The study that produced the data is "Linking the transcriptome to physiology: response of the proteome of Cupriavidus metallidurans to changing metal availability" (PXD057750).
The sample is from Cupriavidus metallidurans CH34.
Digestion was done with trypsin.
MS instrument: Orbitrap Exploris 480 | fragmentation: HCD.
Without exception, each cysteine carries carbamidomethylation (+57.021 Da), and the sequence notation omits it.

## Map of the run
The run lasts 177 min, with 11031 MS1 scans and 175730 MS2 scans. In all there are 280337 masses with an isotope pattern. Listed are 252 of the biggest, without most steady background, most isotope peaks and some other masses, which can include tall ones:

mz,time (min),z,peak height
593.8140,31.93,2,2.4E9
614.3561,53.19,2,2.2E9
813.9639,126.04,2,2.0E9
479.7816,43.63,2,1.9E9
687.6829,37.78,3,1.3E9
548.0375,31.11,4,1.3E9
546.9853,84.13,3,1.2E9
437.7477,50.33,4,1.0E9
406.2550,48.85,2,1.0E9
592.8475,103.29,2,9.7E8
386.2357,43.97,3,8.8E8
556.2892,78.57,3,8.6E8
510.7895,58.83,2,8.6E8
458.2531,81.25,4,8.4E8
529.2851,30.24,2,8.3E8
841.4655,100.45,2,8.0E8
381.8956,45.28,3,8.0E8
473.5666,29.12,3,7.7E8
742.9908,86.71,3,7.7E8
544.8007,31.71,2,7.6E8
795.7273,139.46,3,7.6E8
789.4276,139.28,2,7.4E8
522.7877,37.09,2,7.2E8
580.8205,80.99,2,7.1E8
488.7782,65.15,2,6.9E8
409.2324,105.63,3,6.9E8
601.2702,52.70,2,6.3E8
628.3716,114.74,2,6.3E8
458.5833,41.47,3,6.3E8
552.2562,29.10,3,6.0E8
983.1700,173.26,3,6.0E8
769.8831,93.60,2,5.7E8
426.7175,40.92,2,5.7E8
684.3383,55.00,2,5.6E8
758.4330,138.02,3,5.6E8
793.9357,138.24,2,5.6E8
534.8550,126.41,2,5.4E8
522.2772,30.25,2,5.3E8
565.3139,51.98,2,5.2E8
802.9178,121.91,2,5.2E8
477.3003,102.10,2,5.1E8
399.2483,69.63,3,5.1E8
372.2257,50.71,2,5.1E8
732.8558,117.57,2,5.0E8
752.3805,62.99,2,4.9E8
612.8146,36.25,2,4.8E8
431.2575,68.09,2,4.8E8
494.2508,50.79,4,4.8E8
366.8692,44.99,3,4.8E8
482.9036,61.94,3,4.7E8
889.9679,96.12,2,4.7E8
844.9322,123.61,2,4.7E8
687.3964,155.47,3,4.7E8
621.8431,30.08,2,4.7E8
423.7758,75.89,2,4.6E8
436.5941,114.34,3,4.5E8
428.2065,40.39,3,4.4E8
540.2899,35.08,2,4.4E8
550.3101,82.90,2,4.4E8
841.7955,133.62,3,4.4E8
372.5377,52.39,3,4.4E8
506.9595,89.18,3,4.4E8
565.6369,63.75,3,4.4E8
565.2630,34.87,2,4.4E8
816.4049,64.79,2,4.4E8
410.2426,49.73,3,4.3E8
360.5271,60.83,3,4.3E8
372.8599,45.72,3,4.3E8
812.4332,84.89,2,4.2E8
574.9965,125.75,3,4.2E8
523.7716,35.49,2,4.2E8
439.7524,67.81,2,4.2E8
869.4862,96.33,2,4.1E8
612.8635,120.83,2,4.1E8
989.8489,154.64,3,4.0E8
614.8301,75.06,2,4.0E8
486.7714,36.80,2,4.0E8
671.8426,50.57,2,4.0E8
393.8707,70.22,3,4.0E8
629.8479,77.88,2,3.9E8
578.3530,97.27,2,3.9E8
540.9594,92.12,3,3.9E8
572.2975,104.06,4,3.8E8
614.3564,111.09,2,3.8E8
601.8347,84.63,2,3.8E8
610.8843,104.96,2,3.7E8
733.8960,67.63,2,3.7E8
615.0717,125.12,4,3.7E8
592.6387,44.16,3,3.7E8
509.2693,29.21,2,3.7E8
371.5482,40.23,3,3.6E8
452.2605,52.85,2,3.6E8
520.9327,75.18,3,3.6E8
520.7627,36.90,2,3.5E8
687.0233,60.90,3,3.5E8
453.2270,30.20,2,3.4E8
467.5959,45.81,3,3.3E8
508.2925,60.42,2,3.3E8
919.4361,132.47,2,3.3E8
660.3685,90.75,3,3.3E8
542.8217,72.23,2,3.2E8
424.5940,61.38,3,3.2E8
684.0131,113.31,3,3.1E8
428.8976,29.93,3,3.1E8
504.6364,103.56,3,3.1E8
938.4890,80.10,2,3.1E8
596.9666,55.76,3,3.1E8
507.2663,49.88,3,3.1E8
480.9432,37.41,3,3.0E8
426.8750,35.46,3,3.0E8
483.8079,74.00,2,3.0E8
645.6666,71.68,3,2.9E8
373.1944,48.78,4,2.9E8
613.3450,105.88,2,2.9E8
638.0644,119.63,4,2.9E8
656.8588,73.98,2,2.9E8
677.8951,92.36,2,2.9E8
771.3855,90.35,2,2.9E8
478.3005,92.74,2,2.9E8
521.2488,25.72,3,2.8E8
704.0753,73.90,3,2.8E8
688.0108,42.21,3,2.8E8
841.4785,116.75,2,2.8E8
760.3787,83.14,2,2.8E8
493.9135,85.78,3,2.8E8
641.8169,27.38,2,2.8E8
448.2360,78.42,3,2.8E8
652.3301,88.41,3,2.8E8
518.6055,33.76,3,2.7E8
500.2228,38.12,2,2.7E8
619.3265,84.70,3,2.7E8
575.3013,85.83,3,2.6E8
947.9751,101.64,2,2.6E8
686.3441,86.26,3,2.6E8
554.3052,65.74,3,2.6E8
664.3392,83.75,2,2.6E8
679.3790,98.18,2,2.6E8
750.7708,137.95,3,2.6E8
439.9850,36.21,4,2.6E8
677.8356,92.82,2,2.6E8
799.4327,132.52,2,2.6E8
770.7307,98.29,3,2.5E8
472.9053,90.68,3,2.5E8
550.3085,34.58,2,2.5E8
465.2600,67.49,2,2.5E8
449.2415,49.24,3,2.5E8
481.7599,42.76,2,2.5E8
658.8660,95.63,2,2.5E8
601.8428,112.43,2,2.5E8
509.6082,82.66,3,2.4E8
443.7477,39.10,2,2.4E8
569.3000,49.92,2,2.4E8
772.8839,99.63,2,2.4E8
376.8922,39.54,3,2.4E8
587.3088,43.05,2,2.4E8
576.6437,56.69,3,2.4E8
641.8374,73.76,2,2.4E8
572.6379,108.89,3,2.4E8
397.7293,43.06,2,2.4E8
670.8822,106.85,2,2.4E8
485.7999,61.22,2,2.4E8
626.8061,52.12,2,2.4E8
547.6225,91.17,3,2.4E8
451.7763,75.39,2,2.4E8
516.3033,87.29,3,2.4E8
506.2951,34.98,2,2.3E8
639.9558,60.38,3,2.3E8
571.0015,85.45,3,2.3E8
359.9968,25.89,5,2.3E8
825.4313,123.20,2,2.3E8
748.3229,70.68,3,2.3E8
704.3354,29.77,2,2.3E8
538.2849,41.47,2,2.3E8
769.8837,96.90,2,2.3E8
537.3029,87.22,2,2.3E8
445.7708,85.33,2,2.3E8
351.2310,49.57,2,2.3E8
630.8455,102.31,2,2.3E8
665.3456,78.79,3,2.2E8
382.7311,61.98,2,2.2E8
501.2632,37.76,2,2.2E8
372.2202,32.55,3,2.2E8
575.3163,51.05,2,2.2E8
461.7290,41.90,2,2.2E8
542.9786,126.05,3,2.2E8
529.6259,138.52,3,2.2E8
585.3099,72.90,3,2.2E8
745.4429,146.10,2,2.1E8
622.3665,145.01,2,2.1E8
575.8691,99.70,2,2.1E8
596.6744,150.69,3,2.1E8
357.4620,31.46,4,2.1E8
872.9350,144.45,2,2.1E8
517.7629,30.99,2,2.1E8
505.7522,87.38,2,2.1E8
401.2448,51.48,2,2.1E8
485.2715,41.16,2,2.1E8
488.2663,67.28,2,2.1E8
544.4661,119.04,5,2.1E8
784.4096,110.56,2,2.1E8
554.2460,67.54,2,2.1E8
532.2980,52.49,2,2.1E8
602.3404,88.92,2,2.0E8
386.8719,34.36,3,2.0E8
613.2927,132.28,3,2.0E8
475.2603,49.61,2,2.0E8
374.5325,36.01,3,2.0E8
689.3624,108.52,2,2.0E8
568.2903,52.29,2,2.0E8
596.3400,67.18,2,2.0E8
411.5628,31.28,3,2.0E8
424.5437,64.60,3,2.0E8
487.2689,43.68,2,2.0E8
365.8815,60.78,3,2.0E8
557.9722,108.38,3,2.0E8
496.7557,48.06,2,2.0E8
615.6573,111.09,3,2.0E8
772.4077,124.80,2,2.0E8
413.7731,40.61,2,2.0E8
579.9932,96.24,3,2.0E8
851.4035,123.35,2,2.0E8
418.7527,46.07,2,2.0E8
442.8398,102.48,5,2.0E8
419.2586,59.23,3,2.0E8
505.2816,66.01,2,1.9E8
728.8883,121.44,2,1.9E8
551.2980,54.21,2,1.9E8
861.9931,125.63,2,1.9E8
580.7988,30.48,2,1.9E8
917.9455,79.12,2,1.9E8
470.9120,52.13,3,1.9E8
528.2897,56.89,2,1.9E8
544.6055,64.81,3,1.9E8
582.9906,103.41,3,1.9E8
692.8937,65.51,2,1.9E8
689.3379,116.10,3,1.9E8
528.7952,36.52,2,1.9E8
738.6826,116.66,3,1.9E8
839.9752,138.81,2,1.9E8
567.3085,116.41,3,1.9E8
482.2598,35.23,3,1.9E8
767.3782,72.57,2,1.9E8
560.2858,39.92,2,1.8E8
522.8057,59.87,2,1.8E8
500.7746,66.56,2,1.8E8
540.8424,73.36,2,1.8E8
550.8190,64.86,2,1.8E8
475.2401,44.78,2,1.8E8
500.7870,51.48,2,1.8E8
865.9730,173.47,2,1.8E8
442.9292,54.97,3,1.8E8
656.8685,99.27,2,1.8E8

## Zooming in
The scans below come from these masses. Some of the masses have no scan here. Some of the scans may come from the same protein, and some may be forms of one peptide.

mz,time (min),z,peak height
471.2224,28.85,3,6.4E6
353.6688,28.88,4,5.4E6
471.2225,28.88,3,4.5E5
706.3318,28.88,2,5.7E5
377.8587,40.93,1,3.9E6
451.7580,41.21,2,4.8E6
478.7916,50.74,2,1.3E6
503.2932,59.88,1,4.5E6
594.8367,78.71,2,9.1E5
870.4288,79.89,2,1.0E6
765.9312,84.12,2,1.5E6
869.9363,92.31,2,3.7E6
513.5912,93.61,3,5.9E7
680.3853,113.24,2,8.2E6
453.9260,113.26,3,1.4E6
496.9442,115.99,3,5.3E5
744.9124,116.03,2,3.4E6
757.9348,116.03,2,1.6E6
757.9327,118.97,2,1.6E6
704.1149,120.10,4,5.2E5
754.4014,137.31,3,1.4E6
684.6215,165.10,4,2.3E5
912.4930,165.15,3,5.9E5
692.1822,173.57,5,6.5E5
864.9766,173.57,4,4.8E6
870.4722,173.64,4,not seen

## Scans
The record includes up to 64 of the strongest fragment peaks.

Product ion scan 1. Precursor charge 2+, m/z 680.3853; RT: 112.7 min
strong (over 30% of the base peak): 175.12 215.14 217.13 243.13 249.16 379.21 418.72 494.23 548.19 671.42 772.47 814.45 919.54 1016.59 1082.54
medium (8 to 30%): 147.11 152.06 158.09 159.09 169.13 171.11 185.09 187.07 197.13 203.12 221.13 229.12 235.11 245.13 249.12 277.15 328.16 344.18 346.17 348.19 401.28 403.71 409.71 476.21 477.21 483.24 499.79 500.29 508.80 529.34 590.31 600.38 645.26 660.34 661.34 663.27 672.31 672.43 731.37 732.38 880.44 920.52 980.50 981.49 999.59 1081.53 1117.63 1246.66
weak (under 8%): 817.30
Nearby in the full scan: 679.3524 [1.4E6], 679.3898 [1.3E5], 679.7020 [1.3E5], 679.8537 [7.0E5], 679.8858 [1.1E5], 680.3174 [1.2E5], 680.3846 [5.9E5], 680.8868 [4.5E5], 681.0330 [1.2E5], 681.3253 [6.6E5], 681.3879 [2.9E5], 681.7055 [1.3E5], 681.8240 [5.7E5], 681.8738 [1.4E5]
Top candidate: IETPFTAAQLLR [confident]
Protein: 2-amino-4-hydroxy-6-hydroxymethyldihydropteridine pyrophosphokinase (folK, Q1LJ88)
What each peak is: y1 = 175.12, y3 = 401.28, y4 = 529.34, y5 = 600.38, y6 = 671.42, y7 = 772.47, y8 = 919.54, y9 = 1016.59, y9^2 = 508.80, y10 = 1117.63, y11 = 1246.66, b2 = 243.13, b3 = 344.18, y1-17 = 158.09, y9-18^2 = 499.79, y9-17^2 = 500.29, a2 = 215.14, int TPF-18 = 328.16, int TPF = 346.17

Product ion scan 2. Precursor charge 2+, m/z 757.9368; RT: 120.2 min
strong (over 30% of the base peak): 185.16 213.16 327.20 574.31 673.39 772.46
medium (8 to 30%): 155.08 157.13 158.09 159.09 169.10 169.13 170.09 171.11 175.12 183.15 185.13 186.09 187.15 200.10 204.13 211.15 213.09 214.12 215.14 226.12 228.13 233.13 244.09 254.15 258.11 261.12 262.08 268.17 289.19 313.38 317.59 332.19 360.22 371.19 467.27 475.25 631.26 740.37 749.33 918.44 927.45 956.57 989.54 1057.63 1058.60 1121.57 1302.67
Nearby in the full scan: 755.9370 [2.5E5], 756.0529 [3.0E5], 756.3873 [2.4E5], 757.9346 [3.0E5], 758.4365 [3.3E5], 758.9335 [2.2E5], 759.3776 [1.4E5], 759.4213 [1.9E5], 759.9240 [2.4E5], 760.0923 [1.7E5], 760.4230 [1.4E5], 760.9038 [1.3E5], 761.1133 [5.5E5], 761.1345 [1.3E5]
Top candidate: IVNMTALVVVDAAAK [confident]
Protein: Fused malic enzyme oxidoreductase phosphotransacetylase (maeB1, Q1LIV8)
What each peak is: y3 = 289.19, y4 = 360.22, y5 = 475.25, y6 = 574.31, y7 = 673.39, y8 = 772.46, y10 = 956.57, y11 = 1057.63, b2 = 213.16, b3 = 327.20, a2 = 185.16, int AAA = 214.12, int DAA = 258.11

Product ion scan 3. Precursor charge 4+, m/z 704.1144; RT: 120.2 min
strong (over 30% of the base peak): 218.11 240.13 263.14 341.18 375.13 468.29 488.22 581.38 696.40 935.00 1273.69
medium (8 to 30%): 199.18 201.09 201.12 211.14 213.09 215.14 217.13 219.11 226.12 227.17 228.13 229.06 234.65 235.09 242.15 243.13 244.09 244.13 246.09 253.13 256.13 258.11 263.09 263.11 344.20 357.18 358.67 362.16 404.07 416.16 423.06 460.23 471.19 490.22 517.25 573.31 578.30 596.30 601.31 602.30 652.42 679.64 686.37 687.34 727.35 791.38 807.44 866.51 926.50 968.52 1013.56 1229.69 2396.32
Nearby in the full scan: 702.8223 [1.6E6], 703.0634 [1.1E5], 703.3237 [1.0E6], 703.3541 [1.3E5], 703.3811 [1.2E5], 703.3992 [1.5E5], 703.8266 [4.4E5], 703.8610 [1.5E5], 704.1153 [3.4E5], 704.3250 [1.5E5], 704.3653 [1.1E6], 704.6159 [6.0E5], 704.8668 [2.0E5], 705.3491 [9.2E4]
Top candidate: unknown

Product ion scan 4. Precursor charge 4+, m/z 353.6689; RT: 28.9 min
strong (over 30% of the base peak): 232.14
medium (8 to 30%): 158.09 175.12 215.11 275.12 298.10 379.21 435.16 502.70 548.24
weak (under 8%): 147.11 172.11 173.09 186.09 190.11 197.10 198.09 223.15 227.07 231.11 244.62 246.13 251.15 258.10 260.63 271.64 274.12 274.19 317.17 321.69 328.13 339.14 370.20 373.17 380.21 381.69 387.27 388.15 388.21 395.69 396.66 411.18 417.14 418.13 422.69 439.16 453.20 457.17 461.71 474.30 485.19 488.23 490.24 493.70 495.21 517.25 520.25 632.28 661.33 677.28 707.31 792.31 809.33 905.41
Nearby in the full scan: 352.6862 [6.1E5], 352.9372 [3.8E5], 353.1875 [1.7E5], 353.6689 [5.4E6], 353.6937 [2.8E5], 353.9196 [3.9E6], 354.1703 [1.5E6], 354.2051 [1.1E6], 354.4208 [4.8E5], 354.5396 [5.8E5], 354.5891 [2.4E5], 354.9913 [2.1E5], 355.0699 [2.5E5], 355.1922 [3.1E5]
Top candidate: ICHHIEDQFGR [confident]
Protein: 2-amino-4-hydroxy-6-hydroxymethyldihydropteridine pyrophosphokinase (folK, Q1LJ88)
What each peak is: y1 = 175.12, y2 = 232.14, y3 = 379.21, y3^2 = 190.11, b2 = 274.12, b3 = 411.18, b4 = 548.24, b5 = 661.33, b6^2 = 395.69, b7^2 = 453.20, y1-17 = 158.09, y2-17 = 215.11, y4-17 = 490.24, a2 = 246.13, a4 = 520.25, int HI-28 = 223.15, int HI = 251.15, int HH = 275.12, int CH = 298.10, int HHI = 388.21, int CHH = 435.16, int HHIE = 517.25

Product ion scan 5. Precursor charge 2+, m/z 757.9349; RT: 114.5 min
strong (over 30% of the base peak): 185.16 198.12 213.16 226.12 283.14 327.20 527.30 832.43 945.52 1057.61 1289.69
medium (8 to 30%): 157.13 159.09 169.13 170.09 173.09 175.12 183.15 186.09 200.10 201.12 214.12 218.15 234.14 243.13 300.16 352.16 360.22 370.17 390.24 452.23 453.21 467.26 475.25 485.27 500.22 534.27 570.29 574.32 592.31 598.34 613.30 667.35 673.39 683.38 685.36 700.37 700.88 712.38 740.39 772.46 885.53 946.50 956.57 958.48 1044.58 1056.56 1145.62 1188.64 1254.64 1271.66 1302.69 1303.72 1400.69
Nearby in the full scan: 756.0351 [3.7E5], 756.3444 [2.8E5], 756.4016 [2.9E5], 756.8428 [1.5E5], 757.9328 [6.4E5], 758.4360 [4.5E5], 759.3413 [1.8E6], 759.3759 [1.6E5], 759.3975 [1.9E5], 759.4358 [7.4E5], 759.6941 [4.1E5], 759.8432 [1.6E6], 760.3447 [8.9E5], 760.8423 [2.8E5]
The same precursor as scan 2, but 6 min earlier. Shared peaks include that scan's b3, y4, y5, y6, y7, y8, y10 and y11.
Top candidate: IVNMTALVVVDAAAK [confident]
Protein: Fused malic enzyme oxidoreductase phosphotransacetylase (maeB1, Q1LIV8)
What each peak is: y2 = 218.15, y4 = 360.22, y5 = 475.25, y6 = 574.32, y7 = 673.39, y8 = 772.46, y9 = 885.53, y10 = 956.57, y11 = 1057.61, y13 = 1302.69, b2 = 213.16, b3 = 327.20, y2-17 = 201.12, b6-17 = 613.30, a2 = 185.16, int AAA = 214.12

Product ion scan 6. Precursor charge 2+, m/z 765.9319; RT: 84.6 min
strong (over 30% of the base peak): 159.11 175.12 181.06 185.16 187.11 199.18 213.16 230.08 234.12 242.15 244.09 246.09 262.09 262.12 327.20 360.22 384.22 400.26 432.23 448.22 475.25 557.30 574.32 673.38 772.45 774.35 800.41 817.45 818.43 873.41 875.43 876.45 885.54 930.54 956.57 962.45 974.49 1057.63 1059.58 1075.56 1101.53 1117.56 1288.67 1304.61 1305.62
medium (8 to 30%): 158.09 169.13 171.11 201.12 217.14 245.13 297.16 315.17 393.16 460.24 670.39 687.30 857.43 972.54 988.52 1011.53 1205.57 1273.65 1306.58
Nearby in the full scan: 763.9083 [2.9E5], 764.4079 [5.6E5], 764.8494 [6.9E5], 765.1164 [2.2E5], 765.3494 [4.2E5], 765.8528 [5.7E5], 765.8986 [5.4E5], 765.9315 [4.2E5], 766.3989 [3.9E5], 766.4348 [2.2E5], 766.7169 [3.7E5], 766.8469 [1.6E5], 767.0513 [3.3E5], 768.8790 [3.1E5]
Against scan 2, this peptide measures about 15.99 Da heavier. The peaks in common include scan 2's b3, y4, y5, y6, y7, y8, y10 and y11.
Top candidate: IVNM(+15.99)TALVVVDAAAK [confident]
Protein: Fused malic enzyme oxidoreductase phosphotransacetylase (maeB1, Q1LIV8)
What each peak is: y4 = 360.22, y5 = 475.25, y6 = 574.32, y7 = 673.38, y8 = 772.45, y9 = 885.54, y10 = 956.57, y11 = 1057.63, b2 = 213.16, b3 = 327.20, y2-17 = 201.12, y6-17 = 557.30, a2 = 185.16

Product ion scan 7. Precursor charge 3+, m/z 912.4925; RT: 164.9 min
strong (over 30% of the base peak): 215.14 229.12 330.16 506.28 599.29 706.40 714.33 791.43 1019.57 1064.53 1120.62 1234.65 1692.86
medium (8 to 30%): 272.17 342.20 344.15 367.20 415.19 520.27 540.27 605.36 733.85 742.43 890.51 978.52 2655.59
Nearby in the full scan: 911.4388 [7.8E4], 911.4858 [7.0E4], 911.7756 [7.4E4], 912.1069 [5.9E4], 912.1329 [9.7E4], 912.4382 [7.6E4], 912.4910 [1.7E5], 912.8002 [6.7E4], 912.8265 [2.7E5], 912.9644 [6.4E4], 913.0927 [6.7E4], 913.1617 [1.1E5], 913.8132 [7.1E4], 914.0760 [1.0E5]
Top candidate: TLDLDLLLFGAESINTEALTVPHPR [probable]
Protein: 2-amino-4-hydroxy-6-hydroxymethyldihydropteridine pyrophosphokinase (folK, Q1LJ88)
What each peak is: y2 = 272.17, y4 = 506.28, y5 = 605.36, y6 = 706.40, y8 = 890.51, y9 = 1019.57, y10 = 1120.62, y11 = 1234.65, b2 = 215.14, b3 = 330.16, b5-18 = 540.27, int LD = 229.12, int LDL = 342.20, int DLD = 344.15

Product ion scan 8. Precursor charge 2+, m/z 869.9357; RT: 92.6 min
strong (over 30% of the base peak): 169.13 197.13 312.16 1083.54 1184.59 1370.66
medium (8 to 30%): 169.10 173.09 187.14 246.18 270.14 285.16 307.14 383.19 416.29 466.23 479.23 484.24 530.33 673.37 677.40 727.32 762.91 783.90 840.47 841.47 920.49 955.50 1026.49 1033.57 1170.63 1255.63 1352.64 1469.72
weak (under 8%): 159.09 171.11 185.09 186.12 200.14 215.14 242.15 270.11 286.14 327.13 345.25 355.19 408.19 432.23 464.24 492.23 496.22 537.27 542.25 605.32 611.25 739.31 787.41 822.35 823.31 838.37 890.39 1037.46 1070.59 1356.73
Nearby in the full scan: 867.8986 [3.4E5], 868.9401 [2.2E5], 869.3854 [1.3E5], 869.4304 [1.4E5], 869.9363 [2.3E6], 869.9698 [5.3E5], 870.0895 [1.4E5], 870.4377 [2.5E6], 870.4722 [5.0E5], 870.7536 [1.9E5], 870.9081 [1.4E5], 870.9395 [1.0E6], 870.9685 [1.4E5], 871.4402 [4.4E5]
Top candidate: TAPVDATGADYFNAVVK [confident]
Protein: 2-amino-4-hydroxy-6-hydroxymethyldihydropteridine pyrophosphokinase (folK, Q1LJ88)
What each peak is: y2 = 246.18, y3 = 345.25, y4 = 416.29, y5 = 530.33, y6 = 677.40, y7 = 840.47, y8 = 955.50, y10 = 1083.54, y11 = 1184.59, y12 = 1255.63, y13 = 1370.66, y14 = 1469.72, y15^2 = 783.90, b2 = 173.09, b3 = 270.14, b5 = 484.24, y13-18 = 1352.64, b5-18 = 466.23, b6-18 = 537.27, a3 = 242.15, int NAV = 285.16, int VDA = 286.14, int PVD = 312.16, int APVD = 383.19, int FNAV = 432.23, int YFNA = 496.22

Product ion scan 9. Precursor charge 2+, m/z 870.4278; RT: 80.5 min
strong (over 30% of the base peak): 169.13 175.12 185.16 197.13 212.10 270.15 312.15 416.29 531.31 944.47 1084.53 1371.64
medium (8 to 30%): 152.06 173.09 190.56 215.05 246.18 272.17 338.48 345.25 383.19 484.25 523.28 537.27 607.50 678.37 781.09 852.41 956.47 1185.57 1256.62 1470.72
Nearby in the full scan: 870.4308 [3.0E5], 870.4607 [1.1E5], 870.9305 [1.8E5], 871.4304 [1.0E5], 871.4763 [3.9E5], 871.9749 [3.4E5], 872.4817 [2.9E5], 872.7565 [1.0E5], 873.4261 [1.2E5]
Relative to scan 8, the neutral mass is about 0.98 Da heavier. Shared peaks include that scan's b2, b3, b5, y2, y3 and y4. Shifted by that mass: scan 8's y5 to 531.31, y8 to 956.47, y10 to 1084.53, y11 to 1185.57, y12 to 1256.62.
Top candidate: TAPVDATGADYFN(+0.98)AVVK [confident]
Protein: 2-amino-4-hydroxy-6-hydroxymethyldihydropteridine pyrophosphokinase (folK, Q1LJ88)
What each peak is: y2 = 246.18, y3 = 345.25, y4 = 416.29, y5 = 531.31, y8 = 956.47, y10 = 1084.53, y11 = 1185.57, y12 = 1256.62, y13 = 1371.64, y14 = 1470.72, b2 = 173.09, b3 = 270.15, b5 = 484.25, b6-18 = 537.27, int PV-28 = 169.13, int PV = 197.13, int PVD = 312.15, int APVD = 383.19

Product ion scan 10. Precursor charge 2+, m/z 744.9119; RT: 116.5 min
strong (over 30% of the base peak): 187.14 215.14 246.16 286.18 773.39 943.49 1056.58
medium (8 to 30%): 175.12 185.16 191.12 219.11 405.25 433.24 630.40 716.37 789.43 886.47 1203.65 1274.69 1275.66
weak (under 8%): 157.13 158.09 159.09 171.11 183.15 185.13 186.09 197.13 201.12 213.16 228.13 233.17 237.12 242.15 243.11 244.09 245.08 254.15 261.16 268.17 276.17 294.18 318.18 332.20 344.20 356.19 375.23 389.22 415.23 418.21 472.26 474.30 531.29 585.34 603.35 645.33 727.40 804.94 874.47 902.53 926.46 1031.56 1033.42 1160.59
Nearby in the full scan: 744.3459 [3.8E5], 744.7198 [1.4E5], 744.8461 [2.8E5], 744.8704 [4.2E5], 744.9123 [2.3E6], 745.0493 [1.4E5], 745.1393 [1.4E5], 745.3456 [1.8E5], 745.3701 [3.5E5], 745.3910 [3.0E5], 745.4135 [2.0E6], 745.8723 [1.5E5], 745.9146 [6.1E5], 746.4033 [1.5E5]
Top candidate: TLAFIGIGANLGDAR [confident]
Protein: 2-amino-4-hydroxy-6-hydroxymethyldihydropteridine pyrophosphokinase (folK, Q1LJ88)
What each peak is: y1 = 175.12, y2 = 246.16, y4 = 418.21, y5 = 531.29, y6 = 645.33, y7 = 716.37, y8 = 773.39, y9 = 886.47, y10 = 943.49, y10^2 = 472.26, y11 = 1056.58, y12 = 1203.65, y13 = 1274.69, b2 = 215.14, b3 = 286.18, b4 = 433.24, b6 = 603.35, y1-17 = 158.09, y10-17 = 926.46, b2-18 = 197.13, b3-18 = 268.17, b4-18 = 415.23, b6-18 = 585.34, a2 = 187.14, a4 = 405.25, int LA-28 = 157.13, int IG = 171.11, int LA = 185.13, int AN = 186.09, int AF-28 = 191.12, int AF = 219.11, int NL = 228.13, int FI-28 = 233.17, int IGA = 242.15, int GAN = 243.11, int GDA = 244.09, int FI = 261.16, int FIG = 318.18, int LAF = 332.20, int IGAN = 356.19, int AFIG = 389.22

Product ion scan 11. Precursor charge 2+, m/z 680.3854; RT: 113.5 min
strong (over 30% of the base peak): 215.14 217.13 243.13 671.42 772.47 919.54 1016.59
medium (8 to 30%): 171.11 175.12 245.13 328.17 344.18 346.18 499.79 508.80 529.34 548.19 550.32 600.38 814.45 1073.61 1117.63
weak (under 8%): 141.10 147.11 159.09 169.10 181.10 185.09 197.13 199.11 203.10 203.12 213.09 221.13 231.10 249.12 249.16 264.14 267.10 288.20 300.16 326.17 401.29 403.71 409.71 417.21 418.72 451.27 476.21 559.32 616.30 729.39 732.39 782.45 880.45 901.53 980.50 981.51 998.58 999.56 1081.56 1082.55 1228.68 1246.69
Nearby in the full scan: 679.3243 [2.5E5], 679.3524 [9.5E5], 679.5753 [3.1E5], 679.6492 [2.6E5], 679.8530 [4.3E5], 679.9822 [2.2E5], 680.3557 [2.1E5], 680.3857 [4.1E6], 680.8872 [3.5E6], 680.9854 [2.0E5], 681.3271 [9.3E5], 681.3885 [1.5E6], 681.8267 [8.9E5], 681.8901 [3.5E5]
Same precursor as scan 1. Shared peaks include scan 1's y4, y5, y6, y7, y8, y9, y9^2 and y10.
Top candidate: IETPFTAAQLLR [confident]
Protein: 2-amino-4-hydroxy-6-hydroxymethyldihydropteridine pyrophosphokinase (folK, Q1LJ88)
What each peak is: y1 = 175.12, y2 = 288.20, y3 = 401.29, y4 = 529.34, y5 = 600.38, y6 = 671.42, y7 = 772.47, y8 = 919.54, y9 = 1016.59, y9^2 = 508.80, y10 = 1117.63, y10^2 = 559.32, y11 = 1246.69, b2 = 243.13, b3 = 344.18, y8-18 = 901.53, y8-18^2 = 451.27, y9-18 = 998.58, y9-17 = 999.56, y9-18^2 = 499.79, y10-18^2 = 550.32, b3-18 = 326.17, a2 = 215.14, int TP-28 = 171.11, int TP-18 = 181.10, int TP = 199.11, int ET-28 = 203.10, int ET-18 = 213.09, int PF-28 = 217.13, int FT-28 = 221.13, int ET = 231.10, int PF = 245.13, int FT = 249.12, int TPF-18 = 328.17, int TPF = 346.18, int PFTA = 417.21

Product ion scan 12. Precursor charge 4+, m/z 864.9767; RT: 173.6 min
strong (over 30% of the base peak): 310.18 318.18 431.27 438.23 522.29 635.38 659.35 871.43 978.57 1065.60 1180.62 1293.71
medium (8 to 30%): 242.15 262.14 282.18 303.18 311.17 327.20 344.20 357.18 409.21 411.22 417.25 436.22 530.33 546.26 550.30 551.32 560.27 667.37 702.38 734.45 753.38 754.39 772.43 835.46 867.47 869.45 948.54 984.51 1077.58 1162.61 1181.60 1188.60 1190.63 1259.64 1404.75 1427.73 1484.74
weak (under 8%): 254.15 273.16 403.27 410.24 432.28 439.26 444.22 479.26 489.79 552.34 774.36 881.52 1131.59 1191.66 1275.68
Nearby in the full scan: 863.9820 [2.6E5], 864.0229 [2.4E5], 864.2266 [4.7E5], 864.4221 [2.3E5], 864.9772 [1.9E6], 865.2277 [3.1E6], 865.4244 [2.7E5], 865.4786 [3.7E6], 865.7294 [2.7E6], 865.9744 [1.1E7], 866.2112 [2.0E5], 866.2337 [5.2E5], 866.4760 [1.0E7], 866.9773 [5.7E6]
Top candidate: AFVLVPLVELDPAIEIPGVGPAAGFLPDVQEQR [probable]
Protein: 2-amino-4-hydroxy-6-hydroxymethyldihydropteridine pyrophosphokinase (folK, Q1LJ88)
What each peak is: y2 = 303.18, y4 = 560.27, y5 = 659.35, y6 = 774.36, y7 = 871.43, y7^2 = 436.22, y8 = 984.51, y9 = 1131.59, y10 = 1188.60, y11 = 1259.64, y13 = 1427.73, y14 = 1484.74, y17^2 = 869.45, b3 = 318.18, b4 = 431.27, b5 = 530.33, a4 = 403.27, int PGV = 254.15, int PAI = 282.18, int PGVG = 311.17, int VQE = 357.18, int PAIE = 411.22, int PGVGPA = 479.26, int PLVEL = 552.34, int PLVELD = 667.37

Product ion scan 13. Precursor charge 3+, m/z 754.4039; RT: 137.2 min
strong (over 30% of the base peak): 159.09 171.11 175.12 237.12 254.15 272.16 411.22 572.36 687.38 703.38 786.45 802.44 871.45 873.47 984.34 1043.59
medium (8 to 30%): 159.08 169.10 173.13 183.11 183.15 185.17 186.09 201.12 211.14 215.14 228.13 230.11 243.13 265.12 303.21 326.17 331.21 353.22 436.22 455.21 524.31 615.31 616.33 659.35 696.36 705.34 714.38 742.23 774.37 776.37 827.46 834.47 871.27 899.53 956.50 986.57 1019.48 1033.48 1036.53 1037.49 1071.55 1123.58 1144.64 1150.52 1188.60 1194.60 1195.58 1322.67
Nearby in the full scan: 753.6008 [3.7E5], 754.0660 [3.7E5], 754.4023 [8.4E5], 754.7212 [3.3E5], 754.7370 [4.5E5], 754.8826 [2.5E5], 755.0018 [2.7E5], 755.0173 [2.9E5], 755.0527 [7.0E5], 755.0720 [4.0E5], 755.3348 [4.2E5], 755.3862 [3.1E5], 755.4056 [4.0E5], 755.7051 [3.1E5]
Relative to scan 12, the neutral mass is about 1195.69 Da lighter. Shared peaks include that scan's y5, y6, y7^2 and y10.
Top candidate: PAIEIPGVGPAAGFLPDVQEQR [probable]
Protein: 2-amino-4-hydroxy-6-hydroxymethyldihydropteridine pyrophosphokinase (folK, Q1LJ88)
What each peak is: y1 = 175.12, y5 = 659.35, y6 = 774.37, y7^2 = 436.22, y10 = 1188.60, b2 = 169.10, b4 = 411.22, b5 = 524.31, b9 = 834.47
Probable co-eluting peptide: GLTVPLDELQASYAVSQELAR, 3+, precursor 754.07. Ions: b2 = 171.11, b3 = 272.16, y6 = 703.38, y7 = 802.44, y10 = 1123.58, y12 = 1322.67

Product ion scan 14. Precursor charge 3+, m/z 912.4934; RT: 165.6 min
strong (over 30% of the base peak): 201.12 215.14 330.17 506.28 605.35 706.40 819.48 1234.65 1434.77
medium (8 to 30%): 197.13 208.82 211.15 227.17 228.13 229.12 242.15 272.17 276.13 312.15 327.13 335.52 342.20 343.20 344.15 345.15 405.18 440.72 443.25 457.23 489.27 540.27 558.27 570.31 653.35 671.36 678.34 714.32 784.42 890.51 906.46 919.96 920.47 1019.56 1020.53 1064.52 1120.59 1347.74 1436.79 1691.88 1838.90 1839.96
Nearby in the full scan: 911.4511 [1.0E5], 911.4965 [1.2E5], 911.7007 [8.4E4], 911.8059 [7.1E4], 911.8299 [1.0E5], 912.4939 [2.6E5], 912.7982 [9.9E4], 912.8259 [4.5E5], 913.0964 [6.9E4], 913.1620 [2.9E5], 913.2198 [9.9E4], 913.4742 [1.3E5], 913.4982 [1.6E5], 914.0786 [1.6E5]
Same precursor as scan 7. Recurring here: that scan's b3, y2, y4, y5, y6, y8, y9 and y11.
Top candidate: TLDLDLLLFGAESINTEALTVPHPR [confident]
Protein: 2-amino-4-hydroxy-6-hydroxymethyldihydropteridine pyrophosphokinase (folK, Q1LJ88)
What each peak is: y2 = 272.17, y4 = 506.28, y5 = 605.35, y6 = 706.40, y7 = 819.48, y8 = 890.51, y9 = 1019.56, y10 = 1120.59, y11 = 1234.65, y12 = 1347.74, y13 = 1434.77, y16 = 1691.88, y17^2 = 919.96, b2 = 215.14, b3 = 330.17, b4 = 443.25, b5 = 558.27, b6 = 671.36, y4-17 = 489.27, b2-18 = 197.13, b3-18 = 312.15, b5-18 = 540.27, b6-18 = 653.35, int SI = 201.12, int LL = 227.17, int IN = 228.13, int LD = 229.12, int FGA = 276.13, int LDL = 342.20, int DLD = 344.15, int FGAE = 405.18

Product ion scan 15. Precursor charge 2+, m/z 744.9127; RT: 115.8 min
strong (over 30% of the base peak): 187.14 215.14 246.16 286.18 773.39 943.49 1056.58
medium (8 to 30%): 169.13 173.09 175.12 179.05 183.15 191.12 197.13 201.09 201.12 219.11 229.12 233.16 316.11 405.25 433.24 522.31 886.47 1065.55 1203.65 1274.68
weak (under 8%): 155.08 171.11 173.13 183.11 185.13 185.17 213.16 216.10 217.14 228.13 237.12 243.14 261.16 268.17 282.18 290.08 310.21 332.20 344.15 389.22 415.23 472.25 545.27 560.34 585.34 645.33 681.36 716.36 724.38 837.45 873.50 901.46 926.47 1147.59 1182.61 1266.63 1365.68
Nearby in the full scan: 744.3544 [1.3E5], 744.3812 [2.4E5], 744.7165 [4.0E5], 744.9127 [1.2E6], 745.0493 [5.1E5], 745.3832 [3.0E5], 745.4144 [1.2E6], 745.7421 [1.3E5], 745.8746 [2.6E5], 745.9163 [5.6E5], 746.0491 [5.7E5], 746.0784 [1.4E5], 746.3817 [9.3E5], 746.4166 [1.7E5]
The same precursor as scan 10. Recurring here: that scan's y7, y8, y9, y10, y10^2, y11, y12 and y13.
Top candidate: TLAFIGIGANLGDAR [confident]
Protein: 2-amino-4-hydroxy-6-hydroxymethyldihydropteridine pyrophosphokinase (folK, Q1LJ88)
What each peak is: y1 = 175.12, y2 = 246.16, y6 = 645.33, y7 = 716.36, y8 = 773.39, y9 = 886.47, y10 = 943.49, y10^2 = 472.25, y11 = 1056.58, y12 = 1203.65, y13 = 1274.68, b2 = 215.14, b3 = 286.18, b4 = 433.24, y10-17 = 926.47, b2-18 = 197.13, b3-18 = 268.17, b4-18 = 415.23, b6-18 = 585.34, a2 = 187.14, a4 = 405.25, int IG = 171.11, int LA = 185.13, int AF-28 = 191.12, int AF = 219.11, int NL = 228.13, int FI-28 = 233.16, int FI = 261.16, int LAF = 332.20, int AFIG = 389.22

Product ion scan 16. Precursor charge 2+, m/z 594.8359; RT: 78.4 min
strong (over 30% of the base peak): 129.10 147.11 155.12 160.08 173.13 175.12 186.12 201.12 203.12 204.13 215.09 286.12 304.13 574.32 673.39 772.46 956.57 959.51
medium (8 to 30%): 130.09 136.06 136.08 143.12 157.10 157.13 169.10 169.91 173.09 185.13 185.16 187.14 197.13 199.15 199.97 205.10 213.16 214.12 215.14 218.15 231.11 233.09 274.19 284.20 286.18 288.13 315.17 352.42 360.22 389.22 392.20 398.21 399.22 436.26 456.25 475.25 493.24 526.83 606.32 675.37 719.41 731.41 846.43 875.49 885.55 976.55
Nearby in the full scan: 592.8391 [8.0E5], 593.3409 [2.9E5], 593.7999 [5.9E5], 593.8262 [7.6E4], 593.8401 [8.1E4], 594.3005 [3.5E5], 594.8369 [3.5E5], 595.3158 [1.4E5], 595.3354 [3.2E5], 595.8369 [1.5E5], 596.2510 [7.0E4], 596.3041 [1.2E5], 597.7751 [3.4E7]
Compared with scan 5, the neutral mass is about 326.20 Da lighter. Recurring here: that scan's y2, y4, y5, y6, y7, y8, y9 and y10.
Top candidate: MTALVVVDAAAK [confident]
Protein: Fused malic enzyme oxidoreductase phosphotransacetylase (maeB1, Q1LIV8)
What each peak is: y1 = 147.11, y2 = 218.15, y4 = 360.22, y5 = 475.25, y6 = 574.32, y7 = 673.39, y8 = 772.46, y9 = 885.55, y10 = 956.57, b2 = 233.09, b3 = 304.13, y1-18 = 129.10, y1-17 = 130.09, y2-17 = 201.12, b2-18 = 215.09, b3-18 = 286.12, a2 = 205.10, int AAA = 214.12, int ALV = 284.20, int TAL = 286.18

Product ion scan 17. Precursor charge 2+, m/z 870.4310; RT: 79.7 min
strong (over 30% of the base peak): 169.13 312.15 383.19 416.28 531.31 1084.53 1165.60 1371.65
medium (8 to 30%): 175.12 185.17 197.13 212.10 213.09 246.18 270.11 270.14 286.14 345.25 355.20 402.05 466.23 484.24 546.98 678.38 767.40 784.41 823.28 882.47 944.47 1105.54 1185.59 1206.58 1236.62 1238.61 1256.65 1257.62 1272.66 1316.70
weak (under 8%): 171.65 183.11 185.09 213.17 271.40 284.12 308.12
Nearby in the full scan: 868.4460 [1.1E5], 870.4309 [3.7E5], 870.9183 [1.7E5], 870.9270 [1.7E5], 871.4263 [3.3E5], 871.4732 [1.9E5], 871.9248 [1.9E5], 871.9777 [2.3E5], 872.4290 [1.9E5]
The same precursor as scan 9. Shared peaks include scan 9's b5, y2, y3, y4, y5, y10, y11 and y13.
Top candidate: TAPVDATGADYFN(+0.98)AVVK [confident]
Protein: 2-amino-4-hydroxy-6-hydroxymethyldihydropteridine pyrophosphokinase (folK, Q1LJ88)
What each peak is: y2 = 246.18, y3 = 345.25, y4 = 416.28, y5 = 531.31, y6 = 678.38, y10 = 1084.53, y11 = 1185.59, y13 = 1371.65, b3 = 270.14, b5 = 484.24, y12-18 = 1238.61, b5-18 = 466.23, int VDA = 286.14, int PVD = 312.15, int APVD = 383.19

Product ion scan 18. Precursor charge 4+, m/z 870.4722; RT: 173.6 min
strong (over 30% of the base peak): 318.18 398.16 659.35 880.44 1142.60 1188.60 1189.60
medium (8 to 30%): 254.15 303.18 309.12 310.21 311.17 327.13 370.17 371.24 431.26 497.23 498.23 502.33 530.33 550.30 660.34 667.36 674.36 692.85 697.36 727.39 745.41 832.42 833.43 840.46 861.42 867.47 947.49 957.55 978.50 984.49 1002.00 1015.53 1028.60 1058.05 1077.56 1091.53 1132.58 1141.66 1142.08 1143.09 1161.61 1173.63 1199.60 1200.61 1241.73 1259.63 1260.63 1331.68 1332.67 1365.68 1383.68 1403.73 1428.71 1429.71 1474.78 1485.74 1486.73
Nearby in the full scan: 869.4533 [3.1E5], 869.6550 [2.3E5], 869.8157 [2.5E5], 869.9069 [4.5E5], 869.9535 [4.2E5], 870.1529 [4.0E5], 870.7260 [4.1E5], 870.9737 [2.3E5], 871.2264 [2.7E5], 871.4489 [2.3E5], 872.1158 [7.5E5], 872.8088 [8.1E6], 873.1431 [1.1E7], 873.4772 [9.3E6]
Top candidate: AFVLVPLVELDPAIEIPGVGPAAGFLPDVQEQR with a sodium ion in place of a proton (+21.982 Da) (unlocalised) [possible]
Protein: 2-amino-4-hydroxy-6-hydroxymethyldihydropteridine pyrophosphokinase (folK, Q1LJ88), if the peptide is right
What each peak is: y2 = 303.18, y5 = 659.35, y8 = 984.49, y10 = 1188.60, y11 = 1259.63, y20^2 = 1058.05, y22^2 = 1142.08, y23^2 = 1199.60, b3 = 318.18, b4 = 431.26, b5 = 530.33, int PGV = 254.15, int LVP = 310.21, int PGVG = 311.17, int PLVELD = 667.36

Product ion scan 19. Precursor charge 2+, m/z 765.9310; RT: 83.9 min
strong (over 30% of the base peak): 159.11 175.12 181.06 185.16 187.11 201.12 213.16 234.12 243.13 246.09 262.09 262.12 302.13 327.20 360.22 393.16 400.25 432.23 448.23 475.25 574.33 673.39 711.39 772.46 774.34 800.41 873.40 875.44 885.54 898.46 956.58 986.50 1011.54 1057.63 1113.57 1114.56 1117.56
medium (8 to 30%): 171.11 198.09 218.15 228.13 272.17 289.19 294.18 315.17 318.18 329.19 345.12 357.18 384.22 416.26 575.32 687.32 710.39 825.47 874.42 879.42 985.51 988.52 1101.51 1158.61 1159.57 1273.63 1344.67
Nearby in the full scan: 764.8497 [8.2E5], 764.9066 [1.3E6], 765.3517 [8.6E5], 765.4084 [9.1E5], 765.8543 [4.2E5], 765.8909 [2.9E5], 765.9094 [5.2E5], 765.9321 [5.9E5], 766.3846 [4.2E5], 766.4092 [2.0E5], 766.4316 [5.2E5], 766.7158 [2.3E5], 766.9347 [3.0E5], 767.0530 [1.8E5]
Same precursor as scan 6. Shared peaks include that scan's y4, y5, y6, y7, y8, y9, y10 and y11.
Top candidate: IVNM(+15.99)TALVVVDAAAK [confident]
Protein: Fused malic enzyme oxidoreductase phosphotransacetylase (maeB1, Q1LIV8)
What each peak is: y2 = 218.15, y3 = 289.19, y4 = 360.22, y5 = 475.25, y6 = 574.33, y7 = 673.39, y8 = 772.46, y9 = 885.54, y10 = 956.58, y11 = 1057.63, b2 = 213.16, b3 = 327.20, y2-17 = 201.12, a2 = 185.16, int VDAA = 357.18

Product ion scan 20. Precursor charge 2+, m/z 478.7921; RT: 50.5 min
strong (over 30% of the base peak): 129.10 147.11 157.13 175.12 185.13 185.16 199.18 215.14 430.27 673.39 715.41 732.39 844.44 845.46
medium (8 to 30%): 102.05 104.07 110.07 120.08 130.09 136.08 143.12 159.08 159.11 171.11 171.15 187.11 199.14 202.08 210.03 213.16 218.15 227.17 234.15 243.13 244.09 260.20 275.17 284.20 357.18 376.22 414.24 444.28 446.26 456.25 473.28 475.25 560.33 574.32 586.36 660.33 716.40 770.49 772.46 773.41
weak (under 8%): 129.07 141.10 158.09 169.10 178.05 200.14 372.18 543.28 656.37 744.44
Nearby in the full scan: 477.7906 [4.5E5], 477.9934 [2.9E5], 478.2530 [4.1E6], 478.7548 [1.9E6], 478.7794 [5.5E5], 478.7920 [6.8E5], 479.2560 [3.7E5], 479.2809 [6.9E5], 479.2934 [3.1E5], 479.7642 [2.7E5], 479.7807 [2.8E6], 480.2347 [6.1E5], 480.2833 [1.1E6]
Relative to scan 16, this peptide measures about 232.09 Da lighter. Shared peaks include scan 16's y1, y2, y5, y6, y7 and y8.
Top candidate: ALVVVDAAAK [confident]
Protein: Fused malic enzyme oxidoreductase phosphotransacetylase (maeB1, Q1LIV8)
What each peak is: y1 = 147.11, y2 = 218.15, y5 = 475.25, y6 = 574.32, y7 = 673.39, y8 = 772.46, b2 = 185.13, b3 = 284.20, y1-18 = 129.10, y1-17 = 130.09, y2-18 = 200.14, a2 = 157.13, int VDAA = 357.18

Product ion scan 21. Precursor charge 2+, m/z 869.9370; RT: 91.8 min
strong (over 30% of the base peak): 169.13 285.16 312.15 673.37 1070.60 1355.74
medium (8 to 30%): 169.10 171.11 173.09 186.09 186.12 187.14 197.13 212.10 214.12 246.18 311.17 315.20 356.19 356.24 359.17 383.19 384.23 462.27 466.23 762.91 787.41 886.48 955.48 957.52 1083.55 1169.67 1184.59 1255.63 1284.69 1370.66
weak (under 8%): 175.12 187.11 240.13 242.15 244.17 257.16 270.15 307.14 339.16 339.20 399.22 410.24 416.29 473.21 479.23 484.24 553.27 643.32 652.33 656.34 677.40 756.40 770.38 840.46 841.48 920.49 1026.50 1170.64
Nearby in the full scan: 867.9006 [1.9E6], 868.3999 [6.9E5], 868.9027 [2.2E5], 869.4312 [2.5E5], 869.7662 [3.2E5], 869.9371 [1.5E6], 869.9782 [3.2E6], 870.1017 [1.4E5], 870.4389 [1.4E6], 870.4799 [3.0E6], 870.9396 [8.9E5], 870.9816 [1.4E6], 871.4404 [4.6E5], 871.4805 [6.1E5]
Same precursor as scan 8. Shared peaks include that scan's y4, y6, y7, y8, y10, y11, y12 and y13.
Top candidate: TAPVDATGADYFNAVVK [probable]
Protein: 2-amino-4-hydroxy-6-hydroxymethyldihydropteridine pyrophosphokinase (folK, Q1LJ88)
What each peak is: y2 = 246.18, y4 = 416.29, y6 = 677.40, y7 = 840.46, y8 = 955.48, y10 = 1083.55, y11 = 1184.59, y12 = 1255.63, y13 = 1370.66, b2 = 173.09, b3 = 270.15, b5 = 484.24, b5-18 = 466.23, a3 = 242.15

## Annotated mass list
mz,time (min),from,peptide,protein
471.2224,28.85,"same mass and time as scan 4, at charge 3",ICHHIEDQFGR,folK
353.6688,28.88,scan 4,ICHHIEDQFGR,folK
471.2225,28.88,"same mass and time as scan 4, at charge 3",ICHHIEDQFGR,folK
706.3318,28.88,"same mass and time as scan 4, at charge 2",ICHHIEDQFGR,folK
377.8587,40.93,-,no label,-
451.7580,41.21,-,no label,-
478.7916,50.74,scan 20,ALVVVDAAAK,maeB1
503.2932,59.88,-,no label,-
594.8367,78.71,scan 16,MTALVVVDAAAK,maeB1
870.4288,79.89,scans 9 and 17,TAPVDATGADYFN(+0.98)AVVK,folK
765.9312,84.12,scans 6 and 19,IVNM(+15.99)TALVVVDAAAK,maeB1
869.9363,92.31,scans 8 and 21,TAPVDATGADYFNAVVK,folK
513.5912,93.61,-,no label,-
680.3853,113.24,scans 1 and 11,IETPFTAAQLLR,folK
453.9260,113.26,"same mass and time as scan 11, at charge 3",IETPFTAAQLLR,folK
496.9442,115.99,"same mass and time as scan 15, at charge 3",TLAFIGIGANLGDAR,folK
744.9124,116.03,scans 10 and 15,TLAFIGIGANLGDAR,folK
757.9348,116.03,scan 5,IVNMTALVVVDAAAK,maeB1
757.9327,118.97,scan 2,IVNMTALVVVDAAAK,maeB1
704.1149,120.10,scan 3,no label,-
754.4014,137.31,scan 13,PAIEIPGVGPAAGFLPDVQEQR,folK
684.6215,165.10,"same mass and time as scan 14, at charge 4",TLDLDLLLFGAESINTEALTVPHPR,folK
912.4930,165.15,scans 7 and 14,TLDLDLLLFGAESINTEALTVPHPR,folK
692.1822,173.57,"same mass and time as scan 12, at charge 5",AFVLVPLVELDPAIEIPGVGPAAGFLPDVQEQR,folK
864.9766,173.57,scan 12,AFVLVPLVELDPAIEIPGVGPAAGFLPDVQEQR,folK
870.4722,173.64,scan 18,AFVLVPLVELDPAIEIPGVGPAAGFLPDVQEQR + a sodium ion in place of a proton (+21.982 Da) (site open) (only a guess),"folK, if the peptide is right"

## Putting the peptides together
- Scans 1, 4, 7, 8, 9, 10, 11, 12, 13, 14, 15, 17 and 21: 7 peptides of 2-amino-4-hydroxy-6-hydroxymethyldihydropteridine pyrophosphokinase (folK, Q1LJ88). These scans cover residues 2-16, 43-82, 92-116 and 121-153 of its 173 residues. Scan 18 may belong here too.
- Scans 2, 5, 6, 16, 19 and 20: 3 peptides of Fused malic enzyme oxidoreductase phosphotransacetylase (maeB1, Q1LIV8). These scans cover residues 846-860 of its 861 residues.